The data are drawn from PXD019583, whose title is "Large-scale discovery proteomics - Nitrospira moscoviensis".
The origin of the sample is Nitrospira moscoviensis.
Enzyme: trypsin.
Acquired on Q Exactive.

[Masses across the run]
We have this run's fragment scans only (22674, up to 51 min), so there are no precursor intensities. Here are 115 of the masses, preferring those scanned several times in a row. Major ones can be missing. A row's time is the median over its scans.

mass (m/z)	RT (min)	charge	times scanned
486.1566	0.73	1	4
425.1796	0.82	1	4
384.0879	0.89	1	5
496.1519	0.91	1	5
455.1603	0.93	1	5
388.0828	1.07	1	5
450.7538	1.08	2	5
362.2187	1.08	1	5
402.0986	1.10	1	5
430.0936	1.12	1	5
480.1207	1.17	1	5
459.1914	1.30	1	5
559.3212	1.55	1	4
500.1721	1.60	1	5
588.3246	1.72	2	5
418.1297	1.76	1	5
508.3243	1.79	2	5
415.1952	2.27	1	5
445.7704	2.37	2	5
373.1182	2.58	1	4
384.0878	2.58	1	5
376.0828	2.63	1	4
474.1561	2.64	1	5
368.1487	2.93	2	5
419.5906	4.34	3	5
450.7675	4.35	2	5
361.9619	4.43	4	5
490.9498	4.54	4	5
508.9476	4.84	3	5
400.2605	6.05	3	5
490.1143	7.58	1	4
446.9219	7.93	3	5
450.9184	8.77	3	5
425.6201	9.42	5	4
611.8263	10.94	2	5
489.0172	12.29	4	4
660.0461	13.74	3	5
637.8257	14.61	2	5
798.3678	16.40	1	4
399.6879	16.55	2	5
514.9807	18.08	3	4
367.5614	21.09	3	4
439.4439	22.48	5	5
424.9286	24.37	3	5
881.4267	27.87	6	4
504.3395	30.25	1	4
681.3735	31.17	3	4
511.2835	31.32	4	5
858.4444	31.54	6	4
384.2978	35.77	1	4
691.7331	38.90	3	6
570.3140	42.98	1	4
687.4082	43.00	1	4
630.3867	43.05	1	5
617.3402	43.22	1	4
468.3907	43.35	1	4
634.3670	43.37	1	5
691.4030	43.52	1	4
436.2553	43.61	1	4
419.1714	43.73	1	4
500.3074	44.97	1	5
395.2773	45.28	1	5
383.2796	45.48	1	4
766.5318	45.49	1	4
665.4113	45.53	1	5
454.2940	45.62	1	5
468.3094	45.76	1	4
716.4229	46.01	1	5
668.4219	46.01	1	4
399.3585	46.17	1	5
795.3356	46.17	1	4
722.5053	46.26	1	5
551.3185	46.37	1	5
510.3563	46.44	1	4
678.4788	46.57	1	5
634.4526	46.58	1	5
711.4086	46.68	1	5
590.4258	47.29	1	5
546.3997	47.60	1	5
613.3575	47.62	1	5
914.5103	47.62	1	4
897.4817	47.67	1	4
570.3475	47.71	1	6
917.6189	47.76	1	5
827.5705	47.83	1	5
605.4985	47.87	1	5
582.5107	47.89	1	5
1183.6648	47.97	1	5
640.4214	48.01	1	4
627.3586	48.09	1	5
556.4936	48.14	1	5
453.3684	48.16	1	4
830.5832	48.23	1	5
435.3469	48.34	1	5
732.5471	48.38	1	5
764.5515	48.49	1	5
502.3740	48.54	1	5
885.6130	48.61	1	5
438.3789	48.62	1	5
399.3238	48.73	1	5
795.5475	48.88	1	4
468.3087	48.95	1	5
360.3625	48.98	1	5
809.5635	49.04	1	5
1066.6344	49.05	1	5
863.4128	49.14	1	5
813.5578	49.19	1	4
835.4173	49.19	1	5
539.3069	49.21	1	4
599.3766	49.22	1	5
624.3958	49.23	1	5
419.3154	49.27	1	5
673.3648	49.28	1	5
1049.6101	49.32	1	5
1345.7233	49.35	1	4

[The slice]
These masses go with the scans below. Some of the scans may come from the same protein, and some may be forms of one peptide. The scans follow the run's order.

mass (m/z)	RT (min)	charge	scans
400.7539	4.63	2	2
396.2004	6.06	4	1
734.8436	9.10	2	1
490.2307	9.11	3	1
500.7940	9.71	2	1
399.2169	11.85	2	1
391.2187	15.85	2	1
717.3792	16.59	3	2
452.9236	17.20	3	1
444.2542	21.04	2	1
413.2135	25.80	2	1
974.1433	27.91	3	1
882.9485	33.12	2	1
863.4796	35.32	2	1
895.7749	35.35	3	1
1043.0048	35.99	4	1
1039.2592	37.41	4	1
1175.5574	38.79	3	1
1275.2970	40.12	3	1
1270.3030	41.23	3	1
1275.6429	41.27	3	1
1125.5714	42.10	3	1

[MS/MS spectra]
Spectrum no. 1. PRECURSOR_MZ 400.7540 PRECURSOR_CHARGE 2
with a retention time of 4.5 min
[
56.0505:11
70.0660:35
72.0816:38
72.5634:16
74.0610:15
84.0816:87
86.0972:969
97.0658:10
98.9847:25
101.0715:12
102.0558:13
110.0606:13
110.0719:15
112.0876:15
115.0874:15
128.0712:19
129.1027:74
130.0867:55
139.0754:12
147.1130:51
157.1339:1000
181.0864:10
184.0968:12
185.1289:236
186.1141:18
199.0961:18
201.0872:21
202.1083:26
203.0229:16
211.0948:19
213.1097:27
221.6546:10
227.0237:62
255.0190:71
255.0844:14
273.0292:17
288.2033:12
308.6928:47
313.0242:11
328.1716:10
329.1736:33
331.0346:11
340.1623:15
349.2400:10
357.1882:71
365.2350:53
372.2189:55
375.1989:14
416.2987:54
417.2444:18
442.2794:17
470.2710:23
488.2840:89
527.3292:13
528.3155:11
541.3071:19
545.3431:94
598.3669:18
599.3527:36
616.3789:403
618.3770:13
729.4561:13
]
Candidates, best first: {"ALAERIK": 0.99}
Protein: Putative Monoheme cytochrome c (NITMOv2_0733, A0A0K2G8I5)
Peak annotations: 84.0816 [Imm-K-NH3], 86.0972 [Imm-L/I], 102.0558 [Imm-E], 112.0876 [Imm-R-NH3], 129.1027 [y1-H2O], 130.0867 [y1-NH3], 147.1130 [y1], 157.1339 [a2], 185.1289 [b2], 201.0872 [internal AE], 308.6928 [y5²⁺], 357.1882 [internal AER], 365.2350 [y6²⁺], 416.2987 [y3], 470.2710 [internal LAER], 527.3292 [y4-H2O], 528.3155 [y4-NH3], 541.3071 [b5], 545.3431 [y4], 598.3669 [y5-H2O], 599.3527 [y5-NH3], 616.3789 [y5], 729.4561 [y6]

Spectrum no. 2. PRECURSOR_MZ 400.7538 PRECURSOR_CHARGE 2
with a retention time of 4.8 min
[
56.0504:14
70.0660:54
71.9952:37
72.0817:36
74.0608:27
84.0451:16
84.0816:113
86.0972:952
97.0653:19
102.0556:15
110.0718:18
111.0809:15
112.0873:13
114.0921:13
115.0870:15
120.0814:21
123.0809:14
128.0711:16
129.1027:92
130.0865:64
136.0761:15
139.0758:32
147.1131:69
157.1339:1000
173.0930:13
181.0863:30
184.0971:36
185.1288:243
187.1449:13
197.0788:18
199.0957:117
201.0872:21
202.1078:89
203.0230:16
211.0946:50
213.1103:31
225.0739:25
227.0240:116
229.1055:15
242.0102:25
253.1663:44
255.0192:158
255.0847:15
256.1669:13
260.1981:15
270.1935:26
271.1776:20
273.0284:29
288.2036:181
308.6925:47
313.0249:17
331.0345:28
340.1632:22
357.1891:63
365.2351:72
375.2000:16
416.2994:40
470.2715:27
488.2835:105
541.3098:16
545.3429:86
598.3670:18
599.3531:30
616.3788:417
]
The same precursor as scan 1 and at about the same time. The peaks in common include that scan's b2, b5, y1, y3, y4, y5, y5²⁺ and y6²⁺.
Candidates, best first: {"ALAERIK": 0.99}
Protein: Putative Monoheme cytochrome c (NITMOv2_0733, A0A0K2G8I5)
Peak annotations: 84.0451 [Imm-E-H2O], 84.0816 [Imm-K-NH3], 86.0972 [Imm-L/I], 102.0556 [Imm-E], 112.0873 [Imm-R-NH3], 129.1027 [y1-H2O], 130.0865 [y1-NH3], 147.1131 [y1], 157.1339 [a2], 173.0930 [internal AE-CO], 185.1288 [b2], 201.0872 [internal AE], 256.1669 [b3], 260.1981 [y2], 270.1935 [internal RI], 308.6925 [y5²⁺], 357.1891 [internal AER], 365.2351 [y6²⁺], 416.2994 [y3], 470.2715 [internal LAER], 541.3098 [b5], 545.3429 [y4], 598.3670 [y5-H2O], 599.3531 [y5-NH3], 616.3788 [y5]

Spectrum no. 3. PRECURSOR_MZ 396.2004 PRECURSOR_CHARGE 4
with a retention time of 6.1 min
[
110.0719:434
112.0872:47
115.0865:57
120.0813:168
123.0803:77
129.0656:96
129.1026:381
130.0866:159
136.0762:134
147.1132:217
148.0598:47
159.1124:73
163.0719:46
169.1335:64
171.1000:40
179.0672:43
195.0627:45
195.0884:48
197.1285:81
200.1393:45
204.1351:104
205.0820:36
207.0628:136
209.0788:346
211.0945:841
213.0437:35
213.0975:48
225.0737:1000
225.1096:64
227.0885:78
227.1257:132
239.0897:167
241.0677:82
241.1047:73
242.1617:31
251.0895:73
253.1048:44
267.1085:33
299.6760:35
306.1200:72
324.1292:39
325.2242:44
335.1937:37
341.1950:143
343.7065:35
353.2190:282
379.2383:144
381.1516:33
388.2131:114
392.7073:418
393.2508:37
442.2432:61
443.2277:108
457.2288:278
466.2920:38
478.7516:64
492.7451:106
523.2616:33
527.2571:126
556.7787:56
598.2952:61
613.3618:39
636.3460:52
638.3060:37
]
Candidates, best first: {"RGLDRADEAAGEHGK": 0.99}
Protein: Uncharacterized protein (NITMOv2_3719, A0A0K2GGP5)
Peak annotations: 110.0719 [Imm-H], 112.0872 [Imm-R-NH3], 129.1026 [y1-H2O], 130.0866 [y1-NH3], 147.1132 [y1], 171.1000 [y3²⁺], 204.1351 [y2], 299.6760 [b5²⁺], 306.1200 [internal GEH-H2O], 324.1292 [internal GEH], 335.1937 [b6²⁺], 341.1950 [y3], 381.1516 [internal GEHG], 392.7073 [b7²⁺], 442.2432 [b4], 457.2288 [b8²⁺], 492.7451 [b9²⁺], 527.2571 [y5], 556.7787 [b11²⁺], 598.2952 [y6]

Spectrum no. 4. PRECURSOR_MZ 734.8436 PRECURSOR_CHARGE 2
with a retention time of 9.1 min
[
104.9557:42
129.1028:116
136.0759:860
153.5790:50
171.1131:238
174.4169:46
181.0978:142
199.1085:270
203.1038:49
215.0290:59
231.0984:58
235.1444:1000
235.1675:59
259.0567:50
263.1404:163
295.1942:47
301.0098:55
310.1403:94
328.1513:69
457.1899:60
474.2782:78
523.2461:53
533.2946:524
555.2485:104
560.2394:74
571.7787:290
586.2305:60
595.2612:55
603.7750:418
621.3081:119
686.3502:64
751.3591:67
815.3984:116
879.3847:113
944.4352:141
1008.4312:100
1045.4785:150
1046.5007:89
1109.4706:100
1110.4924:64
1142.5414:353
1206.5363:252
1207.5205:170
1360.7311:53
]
Candidates, best first: {"YVPTEEEM[Oxidation]NRGK": 0.99}
Protein: Putative NHL repeat protein (NITMOv2_1342, A0A0K2G9Z7)
Peak annotations: 129.1028 [y1-H2O], 136.0759 [Imm-Y], 171.1131 [internal PT-CO], 181.0978 [internal PT-H2O], 199.1085 [internal PT], 203.1038 [internal TE-CO], 231.0984 [internal TE], 235.1444 [a2], 263.1404 [b2], 310.1403 [internal PTE-H2O], 328.1513 [internal PTE], 457.1899 [internal PTEE], 474.2782 [y4], 523.2461 [y9-CH4SO²⁺], 555.2485 [y9²⁺], 586.2305 [internal PTEEE], 595.2612 [y10-NH3²⁺], 603.7750 [y10²⁺], 621.3081 [y5], 686.3502 [y6-CH4SO], 815.3984 [y7-CH4SO], 879.3847 [y7], 944.4352 [y8-CH4SO], 1008.4312 [y8], 1109.4706 [y9], 1142.5414 [y10-CH4SO], 1206.5363 [y10]

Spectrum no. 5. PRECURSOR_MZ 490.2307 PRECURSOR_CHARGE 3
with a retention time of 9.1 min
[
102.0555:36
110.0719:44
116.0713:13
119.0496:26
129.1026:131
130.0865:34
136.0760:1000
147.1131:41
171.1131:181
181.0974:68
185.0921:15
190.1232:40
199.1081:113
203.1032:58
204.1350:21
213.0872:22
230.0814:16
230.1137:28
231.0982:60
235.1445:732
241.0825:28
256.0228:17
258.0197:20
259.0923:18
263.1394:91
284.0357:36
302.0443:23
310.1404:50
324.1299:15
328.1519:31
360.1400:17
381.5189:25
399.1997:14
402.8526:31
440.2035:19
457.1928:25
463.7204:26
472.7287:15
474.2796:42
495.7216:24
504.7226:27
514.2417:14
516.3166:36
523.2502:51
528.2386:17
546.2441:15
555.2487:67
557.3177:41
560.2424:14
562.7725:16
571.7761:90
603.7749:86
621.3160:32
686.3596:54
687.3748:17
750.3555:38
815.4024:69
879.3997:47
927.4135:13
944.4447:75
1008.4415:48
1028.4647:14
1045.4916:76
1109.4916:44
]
Same neutral mass as scan 4, at another charge and at about the same time. Shared peaks include scan 4's b2, y4, y5, y7, y8, y9, y9²⁺ and y10²⁺.
Candidates, best first: {"YVPTEEEM[Oxidation]NRGK": 0.99}
Protein: Putative NHL repeat protein (NITMOv2_1342, A0A0K2G9Z7)
Peak annotations: 102.0555 [Imm-E], 129.1026 [y1-H2O], 130.0865 [y1-NH3], 136.0760 [Imm-Y], 147.1131 [y1], 171.1131 [internal PT-CO], 181.0974 [internal PT-H2O], 199.1081 [internal PT], 203.1032 [internal TE-CO], 204.1350 [y2], 213.0872 [internal TE-H2O], 231.0982 [internal TE], 235.1445 [a2], 241.0825 [internal EE-H2O], 259.0923 [internal EE], 263.1394 [b2], 310.1404 [internal PTE-H2O], 328.1519 [internal PTE], 360.1400 [internal TEE], 402.8526 [y10³⁺], 440.2035 [y7²⁺], 457.1928 [internal PTEE], 472.7287 [y8-CH4SO²⁺], 474.2796 [y4], 495.7216 [y8-H2O²⁺], 504.7226 [y8²⁺], 523.2502 [y9-CH4SO²⁺], 546.2441 [y9-H2O²⁺], 555.2487 [y9²⁺], 557.3177 [y5-CH4SO], 571.7761 [y10-CH4SO²⁺], 603.7749 [y10²⁺], 621.3160 [y5], 686.3596 [y6-CH4SO], 750.3555 [y6], 815.4024 [y7-CH4SO], 879.3997 [y7], 944.4447 [y8-CH4SO], 1008.4415 [y8], 1045.4916 [y9-CH4SO], 1109.4916 [y9]

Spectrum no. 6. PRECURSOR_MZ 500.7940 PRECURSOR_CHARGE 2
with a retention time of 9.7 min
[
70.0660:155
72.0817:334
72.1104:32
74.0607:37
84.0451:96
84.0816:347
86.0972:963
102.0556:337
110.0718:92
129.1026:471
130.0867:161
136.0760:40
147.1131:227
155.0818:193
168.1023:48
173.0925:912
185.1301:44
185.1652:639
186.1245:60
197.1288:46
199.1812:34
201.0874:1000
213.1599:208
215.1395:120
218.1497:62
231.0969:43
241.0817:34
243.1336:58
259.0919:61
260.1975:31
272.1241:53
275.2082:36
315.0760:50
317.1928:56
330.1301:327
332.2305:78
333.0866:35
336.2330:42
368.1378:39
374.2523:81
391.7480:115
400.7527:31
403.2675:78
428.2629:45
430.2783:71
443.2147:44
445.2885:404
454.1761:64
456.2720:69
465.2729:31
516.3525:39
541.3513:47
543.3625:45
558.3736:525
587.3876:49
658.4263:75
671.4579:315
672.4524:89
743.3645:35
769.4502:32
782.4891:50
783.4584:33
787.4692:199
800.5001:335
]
Candidates, best first: {"AEELLARAK": 0.99}
Protein: Putative Monoheme cytochrome c (NITMOv2_0733, A0A0K2G8I5)
Peak annotations: 84.0451 [Imm-E-H2O], 84.0816 [Imm-K-NH3], 86.0972 [Imm-L/I], 102.0556 [Imm-E], 129.1026 [y1-H2O], 130.0867 [y1-NH3], 147.1131 [y1], 173.0925 [a2], 185.1301 [internal LA], 201.0874 [b2], 215.1395 [internal EL-CO], 218.1497 [y2], 231.0969 [internal EE-CO], 241.0817 [internal EE-H2O], 243.1336 [internal EL], 259.0919 [internal EE], 330.1301 [b3], 336.2330 [y6²⁺], 374.2523 [y3], 391.7480 [y7-H2O²⁺], 400.7527 [y7²⁺], 428.2629 [y4-NH3], 443.2147 [b4], 445.2885 [y4], 456.2720 [y8-H2O²⁺], 465.2729 [y8²⁺], 541.3513 [y5-NH3], 558.3736 [y5], 671.4579 [y6], 782.4891 [y7-H2O], 800.5001 [y7]

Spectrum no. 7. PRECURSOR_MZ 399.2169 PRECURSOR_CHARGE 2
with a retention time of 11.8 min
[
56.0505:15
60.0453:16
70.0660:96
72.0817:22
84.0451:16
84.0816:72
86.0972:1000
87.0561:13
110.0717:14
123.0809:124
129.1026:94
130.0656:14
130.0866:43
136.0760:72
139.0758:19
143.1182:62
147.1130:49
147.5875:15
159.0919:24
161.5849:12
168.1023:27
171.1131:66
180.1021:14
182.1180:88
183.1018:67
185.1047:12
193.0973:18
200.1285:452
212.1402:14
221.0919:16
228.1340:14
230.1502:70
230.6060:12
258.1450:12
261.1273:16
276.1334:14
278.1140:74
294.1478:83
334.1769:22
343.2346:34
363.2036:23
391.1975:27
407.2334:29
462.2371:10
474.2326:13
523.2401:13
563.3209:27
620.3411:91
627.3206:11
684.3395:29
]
Candidates, best first: {"LGGYLM[Oxidation]K": 0.99}
Protein: Putative NHL repeat protein (NITMOv2_1342, A0A0K2G9Z7)
Peak annotations: 84.0816 [Imm-K-NH3], 86.0972 [Imm-L/I], 129.1026 [y1-H2O], 130.0866 [y1-NH3], 136.0760 [Imm-Y], 143.1182 [a2], 147.1130 [y1], 171.1131 [b2], 193.0973 [internal GY-CO], 221.0919 [internal GY], 228.1340 [b3], 230.1502 [y2-CH4SO], 261.1273 [internal LM[Oxidation]], 278.1140 [internal GGY], 294.1478 [y2], 334.1769 [internal GYL], 343.2346 [y3-CH4SO], 363.2036 [a4], 391.1975 [b4], 407.2334 [y3], 563.3209 [y5-CH4SO], 620.3411 [y6-CH4SO], 627.3206 [y5], 684.3395 [y6]

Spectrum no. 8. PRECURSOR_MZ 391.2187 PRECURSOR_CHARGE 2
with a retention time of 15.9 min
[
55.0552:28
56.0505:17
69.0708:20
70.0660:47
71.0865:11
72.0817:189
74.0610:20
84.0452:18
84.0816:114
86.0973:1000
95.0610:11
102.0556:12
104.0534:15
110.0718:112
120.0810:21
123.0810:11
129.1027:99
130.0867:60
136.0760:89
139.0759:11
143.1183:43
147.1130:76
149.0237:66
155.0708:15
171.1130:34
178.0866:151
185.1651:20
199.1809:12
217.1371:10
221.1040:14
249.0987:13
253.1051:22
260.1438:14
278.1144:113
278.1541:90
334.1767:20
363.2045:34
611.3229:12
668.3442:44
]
Relative to scan 7, this peptide measures about 16.00 Da lighter. Recurring here: that scan's b2 and y1. Shifted by that mass: scan 7's y2 to 278.1541, y5 to 611.3229, y6 to 668.3442.
Candidates, best first: {"LGGYLMK": 0.90}
Protein: Putative NHL repeat protein (NITMOv2_1342, A0A0K2G9Z7)
Peak annotations: 84.0816 [Imm-K-NH3], 86.0973 [Imm-L/I], 104.0534 [Imm-M], 129.1027 [y1-H2O], 130.0867 [y1-NH3], 136.0760 [Imm-Y], 143.1183 [a2], 147.1130 [y1], 171.1130 [b2], 260.1438 [y2-H2O], 278.1144 [internal GGY], 278.1541 [y2], 334.1767 [internal GYL], 611.3229 [y5], 668.3442 [y6]

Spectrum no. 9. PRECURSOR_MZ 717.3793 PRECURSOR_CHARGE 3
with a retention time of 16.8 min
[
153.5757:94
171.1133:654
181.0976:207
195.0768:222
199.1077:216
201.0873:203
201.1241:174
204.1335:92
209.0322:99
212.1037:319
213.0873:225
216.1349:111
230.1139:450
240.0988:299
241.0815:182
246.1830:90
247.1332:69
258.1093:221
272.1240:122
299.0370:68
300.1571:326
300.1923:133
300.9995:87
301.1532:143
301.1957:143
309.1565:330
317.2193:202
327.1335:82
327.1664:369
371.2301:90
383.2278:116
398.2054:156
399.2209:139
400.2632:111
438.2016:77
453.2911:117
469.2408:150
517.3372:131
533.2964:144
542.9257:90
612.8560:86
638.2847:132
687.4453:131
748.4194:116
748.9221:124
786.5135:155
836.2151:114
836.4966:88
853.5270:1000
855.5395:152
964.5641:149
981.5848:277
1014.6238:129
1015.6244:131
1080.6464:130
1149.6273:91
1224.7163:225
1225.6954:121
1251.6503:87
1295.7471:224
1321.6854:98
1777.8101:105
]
Candidates, best first: {"QEPTQAAEAGSVQPPRSVAVK": 0.90}
Protein: Putative NHL repeat protein (NITMOv2_1342, A0A0K2G9Z7)
Peak annotations: 171.1133 [internal VA], 181.0976 [internal PT-H2O], 199.1077 [internal PT], 201.0873 [internal AE], 230.1139 [a2], 240.0988 [b2-H2O], 241.0815 [b2-NH3], 246.1830 [y2], 258.1093 [b2], 272.1240 [internal AAE], 300.1923 [y3-NH3], 301.1532 [internal TQA], 317.2193 [y3], 327.1664 [a3], 398.2054 [internal PTQA], 438.2016 [b4-H2O], 469.2408 [internal PTQAA], 612.8560 [y12²⁺], 638.2847 [b6-NH3], 748.4194 [y15²⁺], 748.9221 [y15²⁺+i], 836.4966 [y8-NH3], 853.5270 [y8], 964.5641 [y9-NH3], 981.5848 [y9], 1080.6464 [y10], 1224.7163 [y12], 1295.7471 [y13]

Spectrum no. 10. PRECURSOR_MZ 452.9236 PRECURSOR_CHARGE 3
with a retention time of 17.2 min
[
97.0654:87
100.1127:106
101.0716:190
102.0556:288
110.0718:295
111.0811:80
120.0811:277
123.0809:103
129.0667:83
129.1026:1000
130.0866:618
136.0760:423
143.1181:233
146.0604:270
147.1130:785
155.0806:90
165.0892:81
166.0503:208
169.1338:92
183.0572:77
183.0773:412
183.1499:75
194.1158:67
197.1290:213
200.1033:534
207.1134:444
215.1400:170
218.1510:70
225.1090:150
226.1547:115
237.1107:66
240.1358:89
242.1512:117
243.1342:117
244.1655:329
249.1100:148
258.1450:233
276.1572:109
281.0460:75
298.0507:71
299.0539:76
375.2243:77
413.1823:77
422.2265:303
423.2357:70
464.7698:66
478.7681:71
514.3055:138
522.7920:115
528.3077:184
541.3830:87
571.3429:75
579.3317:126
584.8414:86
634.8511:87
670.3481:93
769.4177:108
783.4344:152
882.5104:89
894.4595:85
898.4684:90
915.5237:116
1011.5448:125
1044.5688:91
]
Candidates, best first: {"AQIEALRAEVEK": 0.99}
Protein: Proteasome-associated ATPase (arc, A0A0K2GG68)
Peak annotations: 101.0716 [Imm-Q], 102.0556 [Imm-E], 129.1026 [y1-H2O], 130.0866 [y1-NH3], 147.1130 [y1], 183.0773 [b2-NH3], 200.1033 [b2], 258.1450 [y2-H2O], 276.1572 [y2], 375.2243 [y3], 522.7920 [y9²⁺], 579.3317 [y10²⁺], 634.8511 [y11-NH3²⁺], 915.5237 [y8], 1044.5688 [y9]

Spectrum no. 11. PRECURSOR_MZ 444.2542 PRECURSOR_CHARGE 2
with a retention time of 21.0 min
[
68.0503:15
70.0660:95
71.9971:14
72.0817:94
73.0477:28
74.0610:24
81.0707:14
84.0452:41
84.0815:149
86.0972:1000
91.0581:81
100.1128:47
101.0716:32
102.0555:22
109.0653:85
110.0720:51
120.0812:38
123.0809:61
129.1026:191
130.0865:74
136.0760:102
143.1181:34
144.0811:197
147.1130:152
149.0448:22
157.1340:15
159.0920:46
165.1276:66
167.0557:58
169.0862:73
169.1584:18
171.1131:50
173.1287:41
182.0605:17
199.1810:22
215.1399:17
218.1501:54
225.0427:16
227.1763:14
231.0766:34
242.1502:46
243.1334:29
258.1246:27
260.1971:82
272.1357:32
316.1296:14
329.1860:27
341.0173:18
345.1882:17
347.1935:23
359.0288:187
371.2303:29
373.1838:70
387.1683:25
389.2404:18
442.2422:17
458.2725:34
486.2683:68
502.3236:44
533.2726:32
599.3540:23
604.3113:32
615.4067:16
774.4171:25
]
Candidates, best first: {"LGLAWEAK": 0.99}
Protein: Uncharacterized protein (NITMOv2_0210, A0A0K2G711)
Peak annotations: 84.0452 [Imm-E-H2O], 84.0815 [Imm-K-NH3], 86.0972 [Imm-L/I], 102.0555 [Imm-E], 129.1026 [y1-H2O], 130.0865 [y1-NH3], 143.1181 [a2], 147.1130 [y1], 159.0920 [Imm-W], 171.1131 [b2], 218.1501 [y2], 242.1502 [internal GLA], 329.1860 [y3-H2O], 347.1935 [y3], 387.1683 [internal AWE], 533.2726 [y4], 604.3113 [y5], 774.4171 [y7]

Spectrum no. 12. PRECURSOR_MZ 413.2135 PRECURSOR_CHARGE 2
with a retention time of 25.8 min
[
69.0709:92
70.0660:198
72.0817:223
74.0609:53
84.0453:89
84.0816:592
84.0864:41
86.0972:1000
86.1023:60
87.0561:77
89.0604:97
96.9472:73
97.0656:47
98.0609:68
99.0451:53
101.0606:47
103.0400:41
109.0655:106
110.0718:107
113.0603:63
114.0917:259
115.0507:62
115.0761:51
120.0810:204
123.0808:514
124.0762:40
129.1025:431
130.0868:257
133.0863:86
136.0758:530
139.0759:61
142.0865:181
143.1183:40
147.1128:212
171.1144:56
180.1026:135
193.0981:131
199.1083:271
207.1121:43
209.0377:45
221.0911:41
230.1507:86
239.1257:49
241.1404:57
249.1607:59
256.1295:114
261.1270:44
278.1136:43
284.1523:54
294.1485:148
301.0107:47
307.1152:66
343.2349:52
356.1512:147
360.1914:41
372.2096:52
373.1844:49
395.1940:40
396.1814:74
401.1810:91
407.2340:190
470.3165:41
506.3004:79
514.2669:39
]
Against scan 7, the neutral mass is about 27.99 Da heavier. Shared peaks include that scan's y1, y2 and y3. Moved by the same mass: scan 7's b2 to 199.1083, b3 to 256.1295.
Candidates, best first: {"[Formyl]-LGGYLM[Oxidation]K": 0.85}
Protein: Putative NHL repeat protein (NITMOv2_1342, A0A0K2G9Z7)
Peak annotations: 84.0816 [Imm-K-NH3], 86.0972 [Imm-L/I], 114.0917 [a1], 129.1025 [y1-H2O], 130.0868 [y1-NH3], 136.0758 [Imm-Y], 142.0865 [b1], 147.1128 [y1], 171.1144 [a2], 199.1083 [b2], 230.1507 [y2-CH4SO], 256.1295 [b3], 278.1136 [internal GGY], 294.1485 [y2], 343.2349 [y3-CH4SO], 401.1810 [b4-H2O], 407.2340 [y3], 506.3004 [y4-CH4SO], 514.2669 [b5-H2O]

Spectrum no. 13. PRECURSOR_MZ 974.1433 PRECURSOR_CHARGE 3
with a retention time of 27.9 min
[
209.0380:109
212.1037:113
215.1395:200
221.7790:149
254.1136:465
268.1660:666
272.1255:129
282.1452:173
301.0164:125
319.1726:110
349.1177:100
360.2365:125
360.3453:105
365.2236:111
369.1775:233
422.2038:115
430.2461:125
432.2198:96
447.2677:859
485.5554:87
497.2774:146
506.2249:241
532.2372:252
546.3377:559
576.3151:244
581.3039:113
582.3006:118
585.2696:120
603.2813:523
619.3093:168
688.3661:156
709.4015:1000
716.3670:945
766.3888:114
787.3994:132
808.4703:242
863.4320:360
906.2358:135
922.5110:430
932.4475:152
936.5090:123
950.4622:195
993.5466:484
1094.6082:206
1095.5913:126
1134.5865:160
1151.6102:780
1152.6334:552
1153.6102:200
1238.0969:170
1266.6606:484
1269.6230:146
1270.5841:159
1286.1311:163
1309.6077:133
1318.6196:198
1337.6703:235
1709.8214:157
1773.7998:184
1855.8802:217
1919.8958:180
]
Candidates, best first: {"LTAPPSSYAIFSSM[Oxidation]NADGTANVYVSGRK": 0.99}
Protein: Proteasome-associated ATPase (arc, A0A0K2GG68)
Peak annotations: 215.1395 [b2], 254.1136 [internal PSS-H2O], 268.1660 [b3-H2O], 272.1255 [internal PSS], 282.1452 [internal PPS], 349.1177 [internal SM[Oxidation]N], 360.2365 [y3], 365.2236 [b4-H2O], 369.1775 [internal PPSS], 430.2461 [y4-NH3], 447.2677 [y4], 497.2774 [y9²⁺], 506.2249 [internal PSSYA], 546.3377 [y5], 576.3151 [y11²⁺], 603.2813 [internal PPSSYA], 619.3093 [internal PSSYAI], 709.4015 [y6], 808.4703 [y7], 922.5110 [y8], 993.5466 [y9], 1094.6082 [y10], 1134.5865 [y11-NH3], 1151.6102 [y11], 1266.6606 [y12], 1309.6077 [y25-NH3²⁺], 1337.6703 [y13], 1919.8958 [y18]

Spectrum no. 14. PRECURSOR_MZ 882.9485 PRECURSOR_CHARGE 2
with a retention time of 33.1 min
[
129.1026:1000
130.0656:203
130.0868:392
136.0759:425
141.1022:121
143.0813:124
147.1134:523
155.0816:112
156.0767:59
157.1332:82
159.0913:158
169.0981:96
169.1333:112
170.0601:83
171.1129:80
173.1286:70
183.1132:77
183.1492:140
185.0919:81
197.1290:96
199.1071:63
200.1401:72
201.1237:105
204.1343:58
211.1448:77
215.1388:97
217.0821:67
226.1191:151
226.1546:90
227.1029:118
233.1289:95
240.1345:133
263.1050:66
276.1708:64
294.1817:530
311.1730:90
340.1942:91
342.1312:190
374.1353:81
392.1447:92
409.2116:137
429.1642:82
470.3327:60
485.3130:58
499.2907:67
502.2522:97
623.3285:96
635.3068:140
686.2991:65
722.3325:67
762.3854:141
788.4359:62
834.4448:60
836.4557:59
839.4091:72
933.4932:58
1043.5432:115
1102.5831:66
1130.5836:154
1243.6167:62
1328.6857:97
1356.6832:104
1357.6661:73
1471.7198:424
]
Candidates, best first: {"[Formyl]-FSELTRPIASPEDFK": 0.75, "FS[Formyl]ELTRPIASPEDFK": 0.10}
Protein: Putative NHL repeat protein (NITMOv2_1342, A0A0K2G9Z7)
Peak annotations (best match): 129.1026 [y1-H2O], 130.0868 [y1-NH3], 147.1134 [y1], 263.1050 [b2], 276.1708 [y2-H2O], 294.1817 [y2], 342.1312 [internal PED], 374.1353 [b3-H2O], 392.1447 [b3], 409.2116 [y3], 429.1642 [internal SPED], 502.2522 [y9²⁺], 635.3068 [y5], 722.3325 [y6], 762.3854 [b6], 1043.5432 [b9], 1130.5836 [b10], 1243.6167 [y11-NH3], 1328.6857 [a12], 1356.6832 [b12], 1471.7198 [b13]

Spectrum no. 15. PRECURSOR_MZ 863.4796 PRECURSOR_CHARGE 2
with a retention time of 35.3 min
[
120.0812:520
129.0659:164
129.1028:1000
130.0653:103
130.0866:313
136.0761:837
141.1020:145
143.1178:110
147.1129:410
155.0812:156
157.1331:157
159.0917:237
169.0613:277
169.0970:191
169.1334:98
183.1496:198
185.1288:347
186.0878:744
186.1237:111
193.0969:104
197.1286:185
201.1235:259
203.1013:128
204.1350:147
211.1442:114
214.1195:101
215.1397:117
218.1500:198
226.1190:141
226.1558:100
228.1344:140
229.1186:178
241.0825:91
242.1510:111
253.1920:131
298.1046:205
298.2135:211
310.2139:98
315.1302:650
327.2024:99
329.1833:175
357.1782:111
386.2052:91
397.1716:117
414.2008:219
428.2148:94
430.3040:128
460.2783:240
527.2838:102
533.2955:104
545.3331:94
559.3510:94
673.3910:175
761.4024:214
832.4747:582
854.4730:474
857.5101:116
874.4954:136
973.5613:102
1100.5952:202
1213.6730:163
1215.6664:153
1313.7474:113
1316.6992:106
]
Candidates, best first: {"GQEVVLNEALNVIEAK": 0.90}
Protein: Proteasome-associated ATPase (arc, A0A0K2GG68)
Peak annotations: 129.1028 [y1-H2O], 130.0866 [y1-NH3], 147.1129 [y1], 169.0613 [b2-NH3], 186.0878 [b2], 201.1235 [y2-NH3], 218.1500 [y2], 298.1046 [b3-NH3], 315.1302 [b3], 327.2024 [internal VLN], 329.1833 [y3-H2O], 357.1782 [internal QEV], 386.2052 [a4], 397.1716 [b4-NH3], 414.2008 [b4], 428.2148 [internal LNEA], 460.2783 [y4], 559.3510 [y5], 673.3910 [y6], 854.4730 [p-H2O²⁺], 857.5101 [y8], 1100.5952 [y10], 1213.6730 [y11]

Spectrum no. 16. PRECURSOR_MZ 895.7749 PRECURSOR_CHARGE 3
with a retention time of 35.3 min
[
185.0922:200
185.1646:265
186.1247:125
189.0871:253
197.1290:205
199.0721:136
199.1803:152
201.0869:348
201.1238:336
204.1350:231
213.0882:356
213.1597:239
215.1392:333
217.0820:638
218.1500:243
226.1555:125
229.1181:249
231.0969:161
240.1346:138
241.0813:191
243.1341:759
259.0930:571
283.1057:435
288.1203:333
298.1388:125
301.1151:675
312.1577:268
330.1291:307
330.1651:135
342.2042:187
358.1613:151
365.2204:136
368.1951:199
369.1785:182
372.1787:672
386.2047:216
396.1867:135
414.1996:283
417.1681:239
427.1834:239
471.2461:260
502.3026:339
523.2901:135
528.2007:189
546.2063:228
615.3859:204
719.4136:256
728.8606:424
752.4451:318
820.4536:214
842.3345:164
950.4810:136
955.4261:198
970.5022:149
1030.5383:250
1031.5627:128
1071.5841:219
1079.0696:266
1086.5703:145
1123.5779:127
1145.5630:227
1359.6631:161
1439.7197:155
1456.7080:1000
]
Candidates, best first: {"SEAEELVLEEVPDVDYDHIGGLQK at M+1": 0.90}
Protein: Proteasome-associated ATPase (arc, A0A0K2GG68)
Peak annotations: 189.0871 [a2], 199.0721 [b2-H2O], 217.0820 [b2], 288.1203 [b3], 312.1577 [internal VPD], 330.1291 [internal EAE], 342.2042 [internal ELV], 358.1613 [internal EEV], 372.1787 [internal EEL], 417.1681 [b4], 427.1834 [internal PDVD], 471.2461 [internal EELV], 502.3026 [y5], 528.2007 [b5-H2O], 546.2063 [b5], 615.3859 [y6], 728.8606 [y13²⁺], 752.4451 [y7], 1030.5383 [y9], 1145.5630 [y10], 1359.6631 [y12], 1456.7080 [y13]

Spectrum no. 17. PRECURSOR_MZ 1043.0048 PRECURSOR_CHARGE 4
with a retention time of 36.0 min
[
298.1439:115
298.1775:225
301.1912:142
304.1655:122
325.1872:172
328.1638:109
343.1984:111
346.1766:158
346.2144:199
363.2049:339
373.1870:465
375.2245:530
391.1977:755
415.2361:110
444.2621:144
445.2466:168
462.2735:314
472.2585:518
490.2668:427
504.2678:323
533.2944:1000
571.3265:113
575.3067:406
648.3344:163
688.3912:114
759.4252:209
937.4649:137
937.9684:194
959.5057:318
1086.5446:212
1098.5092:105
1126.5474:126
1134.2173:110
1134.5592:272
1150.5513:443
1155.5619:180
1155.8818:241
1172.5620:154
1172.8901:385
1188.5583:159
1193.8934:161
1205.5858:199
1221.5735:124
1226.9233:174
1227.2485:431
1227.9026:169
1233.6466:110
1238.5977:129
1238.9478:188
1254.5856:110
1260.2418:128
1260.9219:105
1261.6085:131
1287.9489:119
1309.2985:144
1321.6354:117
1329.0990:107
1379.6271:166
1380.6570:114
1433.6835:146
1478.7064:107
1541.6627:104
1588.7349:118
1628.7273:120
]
Candidates, best first: {"GSVFVVDSGNTRVQQFM[Oxidation]PAEEGSERLQEDAEALAELDK at M+1": 0.80}
Protein: Putative NHL repeat protein (NITMOv2_1342, A0A0K2G9Z7), if the peptide is right
Peak annotations: 346.2144 [internal VFV], 363.2049 [a4], 373.1870 [b4-H2O], 375.2245 [y3], 391.1977 [b4], 462.2735 [a5], 472.2585 [b5-H2O], 490.2668 [b5], 504.2678 [y4], 571.3265 [b6-H2O], 575.3067 [y5], 688.3912 [y6], 759.4252 [y7], 937.4649 [y17²⁺], 937.9684 [y17²⁺+i], 959.5057 [y9], 1126.5474 [y30³⁺], 1150.5513 [y21²⁺], 1155.5619 [y31³⁺], 1193.8934 [y32³⁺], 1226.9233 [y33³⁺], 1227.2485 [y33³⁺+i]

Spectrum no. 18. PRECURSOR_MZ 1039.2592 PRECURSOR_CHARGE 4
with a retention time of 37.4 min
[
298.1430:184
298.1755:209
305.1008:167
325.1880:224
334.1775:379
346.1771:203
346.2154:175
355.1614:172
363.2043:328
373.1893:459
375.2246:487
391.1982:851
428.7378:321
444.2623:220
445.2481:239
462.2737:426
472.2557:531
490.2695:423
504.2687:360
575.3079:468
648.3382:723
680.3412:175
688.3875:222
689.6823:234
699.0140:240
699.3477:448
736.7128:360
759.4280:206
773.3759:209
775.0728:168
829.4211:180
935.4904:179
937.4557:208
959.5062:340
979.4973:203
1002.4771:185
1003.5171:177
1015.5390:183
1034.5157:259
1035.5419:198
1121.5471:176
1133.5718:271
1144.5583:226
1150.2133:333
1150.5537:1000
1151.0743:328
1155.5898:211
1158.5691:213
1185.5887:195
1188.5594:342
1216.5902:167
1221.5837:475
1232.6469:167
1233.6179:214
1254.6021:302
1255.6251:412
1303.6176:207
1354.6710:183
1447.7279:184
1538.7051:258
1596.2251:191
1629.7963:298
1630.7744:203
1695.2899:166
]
Candidates, best first: {"GSVFVVDSGNTRVQQFMPAEEGSERLQEDAEALAELDK at M+2": 0.75, "GSVFVVDSGN[Deamidated]TRVQQFMPAEEGSERLQEDAEALAELDK at M+1": 0.10}
Protein: Putative NHL repeat protein (NITMOv2_1342, A0A0K2G9Z7)
Peak annotations (best match): 298.1430 [internal PAE], 334.1775 [internal SVF], 346.2154 [internal VFV], 363.2043 [a4], 373.1893 [b4-H2O], 375.2246 [y3], 391.1982 [b4], 462.2737 [a5], 472.2557 [b5-H2O], 490.2695 [b5], 504.2687 [y4], 575.3079 [y5], 688.3875 [y6], 759.4280 [y7], 773.3759 [b8-H2O], 937.4557 [y17²⁺], 959.5062 [y9], 1002.4771 [b19-NH3²⁺], 1150.2133 [y31³⁺], 1150.5537 [y21²⁺], 1188.5594 [y32³⁺], 1221.5837 [y33³⁺], 1254.6021 [y34³⁺], 1303.6176 [y35³⁺]

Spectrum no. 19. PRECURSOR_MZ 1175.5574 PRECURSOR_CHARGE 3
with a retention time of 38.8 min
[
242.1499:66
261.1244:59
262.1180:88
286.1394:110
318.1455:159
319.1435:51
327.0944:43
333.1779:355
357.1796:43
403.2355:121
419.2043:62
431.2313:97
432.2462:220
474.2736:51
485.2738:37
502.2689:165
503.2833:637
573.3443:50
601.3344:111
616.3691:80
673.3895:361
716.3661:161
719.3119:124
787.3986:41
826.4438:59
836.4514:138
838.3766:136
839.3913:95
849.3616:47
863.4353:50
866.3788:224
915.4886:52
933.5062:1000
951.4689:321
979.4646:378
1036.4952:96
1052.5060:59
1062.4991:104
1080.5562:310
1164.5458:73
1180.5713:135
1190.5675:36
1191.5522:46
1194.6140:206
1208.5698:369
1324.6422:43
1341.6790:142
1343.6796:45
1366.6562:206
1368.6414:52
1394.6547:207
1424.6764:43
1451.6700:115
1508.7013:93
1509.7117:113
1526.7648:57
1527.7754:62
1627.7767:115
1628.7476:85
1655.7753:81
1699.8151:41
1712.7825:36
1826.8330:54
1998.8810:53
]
Candidates, best first: {"FDREGNFITQWGGFGNGDGQFNFPYGIAVDAK": 0.90}
Protein: Putative NHL repeat protein (NITMOv2_1342, A0A0K2G9Z7)
Peak annotations: 242.1499 [internal GIA], 261.1244 [internal PY], 262.1180 [internal NF], 286.1394 [internal AVD], 318.1455 [internal PYG], 333.1779 [y3], 357.1796 [internal AVDA], 419.2043 [b3], 431.2313 [internal PYGI], 432.2462 [y4], 485.2738 [y5-H2O], 502.2689 [internal PYGIA], 503.2833 [y5], 601.3344 [internal PYGIAV], 616.3691 [y6], 673.3895 [y7], 719.3119 [b6], 836.4514 [y8], 849.3616 [b7-NH3], 866.3788 [b7], 915.4886 [y9-H2O], 933.5062 [y9], 951.4689 [a8], 979.4646 [b8], 1062.4991 [b9-H2O], 1180.5713 [a10], 1190.5675 [b10-H2O], 1191.5522 [b10-NH3], 1194.6140 [y11], 1208.5698 [b10], 1341.6790 [y12], 1366.6562 [a11], 1394.6547 [b11], 1451.6700 [b12], 1508.7013 [b13], 1509.7117 [b13+i], 1526.7648 [y14], 1527.7754 [y14+i], 1627.7767 [a14], 1655.7753 [b14], 1712.7825 [b15], 1826.8330 [b16], 1998.8810 [b18]

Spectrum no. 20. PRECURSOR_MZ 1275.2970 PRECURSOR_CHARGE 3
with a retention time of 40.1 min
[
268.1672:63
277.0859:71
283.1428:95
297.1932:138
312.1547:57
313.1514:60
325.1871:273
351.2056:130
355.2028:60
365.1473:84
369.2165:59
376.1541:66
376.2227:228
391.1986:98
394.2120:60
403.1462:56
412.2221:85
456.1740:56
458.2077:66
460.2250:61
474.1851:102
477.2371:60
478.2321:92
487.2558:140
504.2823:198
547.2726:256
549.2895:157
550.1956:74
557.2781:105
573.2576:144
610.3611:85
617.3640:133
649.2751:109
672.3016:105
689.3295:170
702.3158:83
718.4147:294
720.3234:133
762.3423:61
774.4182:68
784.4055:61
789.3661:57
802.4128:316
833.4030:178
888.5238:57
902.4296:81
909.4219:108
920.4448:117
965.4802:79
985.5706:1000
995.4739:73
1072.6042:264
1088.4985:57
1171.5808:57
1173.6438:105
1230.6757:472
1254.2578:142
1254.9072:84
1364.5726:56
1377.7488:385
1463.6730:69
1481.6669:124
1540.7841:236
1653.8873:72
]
Candidates, best first: {"AGDTEVFLSWM[Oxidation]EVPGAVSYNLYFGTSPGLTLQGATK at M+1": 0.95}
Protein: Putative NHL repeat protein (NITMOv2_1342, A0A0K2G9Z7)
Peak annotations: 268.1672 [internal PGL], 277.0859 [internal M[Oxidation]E], 325.1871 [internal VPGA], 365.1473 [internal SYN], 369.2165 [internal PGLT], 376.1541 [internal M[Oxidation]EV], 376.2227 [y4], 391.1986 [internal YNL], 403.1462 [internal GDTE], 412.2221 [internal PGAVS], 456.1740 [b5-H2O], 474.1851 [b5], 477.2371 [internal TEVF], 478.2321 [internal SYNL], 487.2558 [y5-NH3], 504.2823 [y5], 550.1956 [internal SWM[Oxidation]E], 573.2576 [b6], 610.3611 [internal PGLTLQ], 617.3640 [y6], 702.3158 [b7-H2O], 718.4147 [y7], 720.3234 [b7], 833.4030 [b8], 888.5238 [y9], 902.4296 [b9-H2O], 920.4448 [b9], 985.5706 [y10], 1072.6042 [y11], 1088.4985 [b10-H2O], 1173.6438 [y12], 1230.6757 [y13], 1364.5726 [b12-H2O], 1377.7488 [y14], 1463.6730 [b13-H2O], 1481.6669 [b13], 1540.7841 [y15], 1653.8873 [y16]

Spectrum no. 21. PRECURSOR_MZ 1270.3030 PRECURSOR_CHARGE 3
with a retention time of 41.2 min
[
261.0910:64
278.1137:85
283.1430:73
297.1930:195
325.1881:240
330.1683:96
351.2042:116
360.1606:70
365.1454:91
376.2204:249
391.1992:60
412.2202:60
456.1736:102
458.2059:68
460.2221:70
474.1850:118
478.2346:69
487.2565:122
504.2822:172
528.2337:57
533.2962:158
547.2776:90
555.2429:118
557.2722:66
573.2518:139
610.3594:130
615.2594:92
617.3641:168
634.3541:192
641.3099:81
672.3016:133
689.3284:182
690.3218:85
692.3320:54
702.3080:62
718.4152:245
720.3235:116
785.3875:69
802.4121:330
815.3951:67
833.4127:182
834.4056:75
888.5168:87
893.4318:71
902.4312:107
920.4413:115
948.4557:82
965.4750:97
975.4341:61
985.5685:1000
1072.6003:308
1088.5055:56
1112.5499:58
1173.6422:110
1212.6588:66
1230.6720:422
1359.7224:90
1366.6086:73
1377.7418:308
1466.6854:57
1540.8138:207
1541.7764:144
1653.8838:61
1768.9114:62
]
Candidates, best first: {"AGDTEVFLSWMEVPGAVSYNLYFGTSPGLTLQGATK at M+2": 0.90, "AGDTEVFLSWMEVPGAVSYN[Deamidated]LYFGTSPGLTLQGATK at M+1": 0.10}
Protein: Putative NHL repeat protein (NITMOv2_1342, A0A0K2G9Z7)
Peak annotations (best match): 261.0910 [internal ME], 278.1137 [internal YN], 325.1881 [internal VPGA], 330.1683 [internal TEV], 360.1606 [internal MEV], 365.1454 [internal SYN], 376.2204 [y4], 391.1992 [internal YNL], 412.2202 [internal PGAVS], 456.1736 [b5-H2O], 474.1850 [b5], 478.2346 [internal SYNL], 487.2565 [y5-NH3], 504.2822 [y5], 555.2429 [b6-H2O], 573.2518 [b6], 610.3594 [internal PGLTLQ], 617.3641 [y6], 692.3320 [a7], 702.3080 [b7-H2O], 718.4152 [y7], 720.3235 [b7], 815.3951 [b8-H2O], 833.4127 [b8], 888.5168 [y9], 902.4312 [b9-H2O], 920.4413 [b9], 985.5685 [y10], 1072.6003 [y11], 1088.5055 [b10-H2O], 1173.6422 [y12], 1212.6588 [y13-H2O], 1230.6720 [y13], 1359.7224 [y14-H2O], 1366.6086 [b12], 1377.7418 [y14], 1540.8138 [y15], 1653.8838 [y16]

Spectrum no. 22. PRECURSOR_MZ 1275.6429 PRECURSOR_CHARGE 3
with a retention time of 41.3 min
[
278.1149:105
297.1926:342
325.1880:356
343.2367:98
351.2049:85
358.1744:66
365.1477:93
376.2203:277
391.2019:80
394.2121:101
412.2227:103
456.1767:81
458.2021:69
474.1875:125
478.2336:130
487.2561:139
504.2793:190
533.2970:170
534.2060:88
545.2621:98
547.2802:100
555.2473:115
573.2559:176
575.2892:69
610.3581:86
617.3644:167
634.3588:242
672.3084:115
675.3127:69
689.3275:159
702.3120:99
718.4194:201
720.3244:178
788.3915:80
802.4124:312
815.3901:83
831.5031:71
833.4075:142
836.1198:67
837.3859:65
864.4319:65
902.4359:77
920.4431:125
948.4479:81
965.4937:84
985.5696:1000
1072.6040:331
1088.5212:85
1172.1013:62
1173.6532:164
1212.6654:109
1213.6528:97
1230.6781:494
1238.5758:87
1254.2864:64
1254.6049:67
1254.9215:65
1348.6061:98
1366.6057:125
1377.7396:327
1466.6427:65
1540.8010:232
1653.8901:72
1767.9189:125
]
Candidates, best first: {"AGDTEVFLSWM[Oxidation]EVPGAVSYNLYFGTSPGLTLQGATK at M+2": 0.55, "AGDTEVFLSWM[Oxidation]EVPGAVSYN[Deamidated]LYFGTSPGLTLQGATK at M+1": 0.15, "AGDTEVFLSWMEVP[Oxidation]GAVSYNLYFGTSPGLTLQGATK at M+2": 0.15}
Protein: Putative NHL repeat protein (NITMOv2_1342, A0A0K2G9Z7)
Peak annotations (best match): 278.1149 [internal YN], 325.1880 [internal VPGA], 358.1744 [internal QGAT], 365.1477 [internal SYN], 376.2203 [y4], 391.2019 [internal YNL], 412.2227 [internal PGAVS], 456.1767 [b5-H2O], 474.1875 [b5], 478.2336 [internal SYNL], 487.2561 [y5-NH3], 504.2793 [y5], 545.2621 [a6], 555.2473 [b6-H2O], 573.2559 [b6], 575.2892 [internal PGAVSY], 610.3581 [internal PGLTLQ], 617.3644 [y6], 702.3120 [b7-H2O], 718.4194 [y7], 720.3244 [b7], 815.3901 [b8-H2O], 831.5031 [y8], 833.4075 [b8], 902.4359 [b9-H2O], 920.4431 [b9], 985.5696 [y10], 1072.6040 [y11], 1088.5212 [b10-H2O], 1173.6532 [y12], 1212.6654 [y13-H2O], 1213.6528 [y13-NH3], 1230.6781 [y13], 1377.7396 [y14], 1540.8010 [y15], 1653.8901 [y16], 1767.9189 [y17]

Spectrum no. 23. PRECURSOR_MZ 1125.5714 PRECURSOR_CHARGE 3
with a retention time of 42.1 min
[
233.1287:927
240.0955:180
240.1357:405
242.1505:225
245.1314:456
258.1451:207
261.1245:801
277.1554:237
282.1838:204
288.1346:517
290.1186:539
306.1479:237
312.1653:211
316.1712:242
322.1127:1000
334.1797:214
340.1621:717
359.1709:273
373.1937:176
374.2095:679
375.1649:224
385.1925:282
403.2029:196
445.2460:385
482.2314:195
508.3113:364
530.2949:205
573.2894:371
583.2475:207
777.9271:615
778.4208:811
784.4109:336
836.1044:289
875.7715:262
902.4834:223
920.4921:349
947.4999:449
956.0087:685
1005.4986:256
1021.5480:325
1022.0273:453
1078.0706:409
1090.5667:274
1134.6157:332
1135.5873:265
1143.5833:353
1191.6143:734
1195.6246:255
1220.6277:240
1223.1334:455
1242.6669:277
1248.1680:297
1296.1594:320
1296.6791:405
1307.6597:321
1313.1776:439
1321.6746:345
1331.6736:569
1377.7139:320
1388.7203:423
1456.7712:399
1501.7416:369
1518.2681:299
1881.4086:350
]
Candidates, best first: no confident match

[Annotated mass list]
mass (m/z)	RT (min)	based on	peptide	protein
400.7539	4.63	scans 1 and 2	ALAERIK	Putative Monoheme cytochrome c (A0A0K2G8I5)
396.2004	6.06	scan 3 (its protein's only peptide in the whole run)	RGLDRADEAAGEHGK	Uncharacterized protein (A0A0K2GGP5) (rests on one peptide)
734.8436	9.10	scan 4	YVPTEEEM[Oxidation]NRGK	Putative NHL repeat protein (A0A0K2G9Z7)
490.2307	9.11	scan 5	YVPTEEEM[Oxidation]NRGK	Putative NHL repeat protein (A0A0K2G9Z7)
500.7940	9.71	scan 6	AEELLARAK	Putative Monoheme cytochrome c (A0A0K2G8I5)
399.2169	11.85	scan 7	LGGYLM[Oxidation]K	Putative NHL repeat protein (A0A0K2G9Z7)
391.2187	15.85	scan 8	LGGYLMK	Putative NHL repeat protein (A0A0K2G9Z7)
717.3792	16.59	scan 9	QEPTQAAEAGSVQPPRSVAVK	Putative NHL repeat protein (A0A0K2G9Z7)
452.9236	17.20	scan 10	AQIEALRAEVEK	arc
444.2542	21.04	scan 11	LGLAWEAK	Uncharacterized protein (A0A0K2G711)
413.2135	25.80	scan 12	[Formyl]-LGGYLM[Oxidation]K	Putative NHL repeat protein (A0A0K2G9Z7)
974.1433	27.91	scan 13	LTAPPSSYAIFSSM[Oxidation]NADGTANVYVSGRK	arc
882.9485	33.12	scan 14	[Formyl]-FSELTRPIASPEDFK (site uncertain)	Putative NHL repeat protein (A0A0K2G9Z7)
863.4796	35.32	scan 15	GQEVVLNEALNVIEAK	arc
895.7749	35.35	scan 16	SEAEELVLEEVPDVDYDHIGGLQK at M+1	arc
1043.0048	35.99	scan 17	GSVFVVDSGNTRVQQFM[Oxidation]PAEEGSERLQEDAEALAELDK at M+1 (uncertain)	Putative NHL repeat protein (A0A0K2G9Z7), if the peptide is right
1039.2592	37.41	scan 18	GSVFVVDSGNTRVQQFMPAEEGSERLQEDAEALAELDK at M+2 (uncertain)	Putative NHL repeat protein (A0A0K2G9Z7)
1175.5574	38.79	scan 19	FDREGNFITQWGGFGNGDGQFNFPYGIAVDAK	Putative NHL repeat protein (A0A0K2G9Z7)
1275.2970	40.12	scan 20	AGDTEVFLSWM[Oxidation]EVPGAVSYNLYFGTSPGLTLQGATK at M+1	Putative NHL repeat protein (A0A0K2G9Z7)
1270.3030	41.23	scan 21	AGDTEVFLSWMEVPGAVSYNLYFGTSPGLTLQGATK at M+2	Putative NHL repeat protein (A0A0K2G9Z7)
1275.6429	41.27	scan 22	AGDTEVFLSWM[Oxidation]EVPGAVSYNLYFGTSPGLTLQGATK at M+2 (modification uncertain)	Putative NHL repeat protein (A0A0K2G9Z7)
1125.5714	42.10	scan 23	unknown	-

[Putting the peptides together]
- Scans 1, 2 and 6: 2 peptides of Putative Monoheme cytochrome c (NITMOv2_0733, A0A0K2G8I5). These scans cover residues 112-120 and 128-134 of its 268 residues.
- Scans 4, 5, 7, 8, 9, 12, 14, 18, 19, 20, 21 and 22: 7 peptides of Putative NHL repeat protein (NITMOv2_1342, A0A0K2G9Z7). These scans cover residues 82-96, 437-505, 759-765 and 913-982 of its 989 residues. Scan 17 may belong here too.
- Scans 10, 13, 15 and 16: 4 peptides of Proteasome-associated ATPase (arc, A0A0K2GG68). These scans cover residues 86-125, 142-157 and 222-245 of its 589 residues.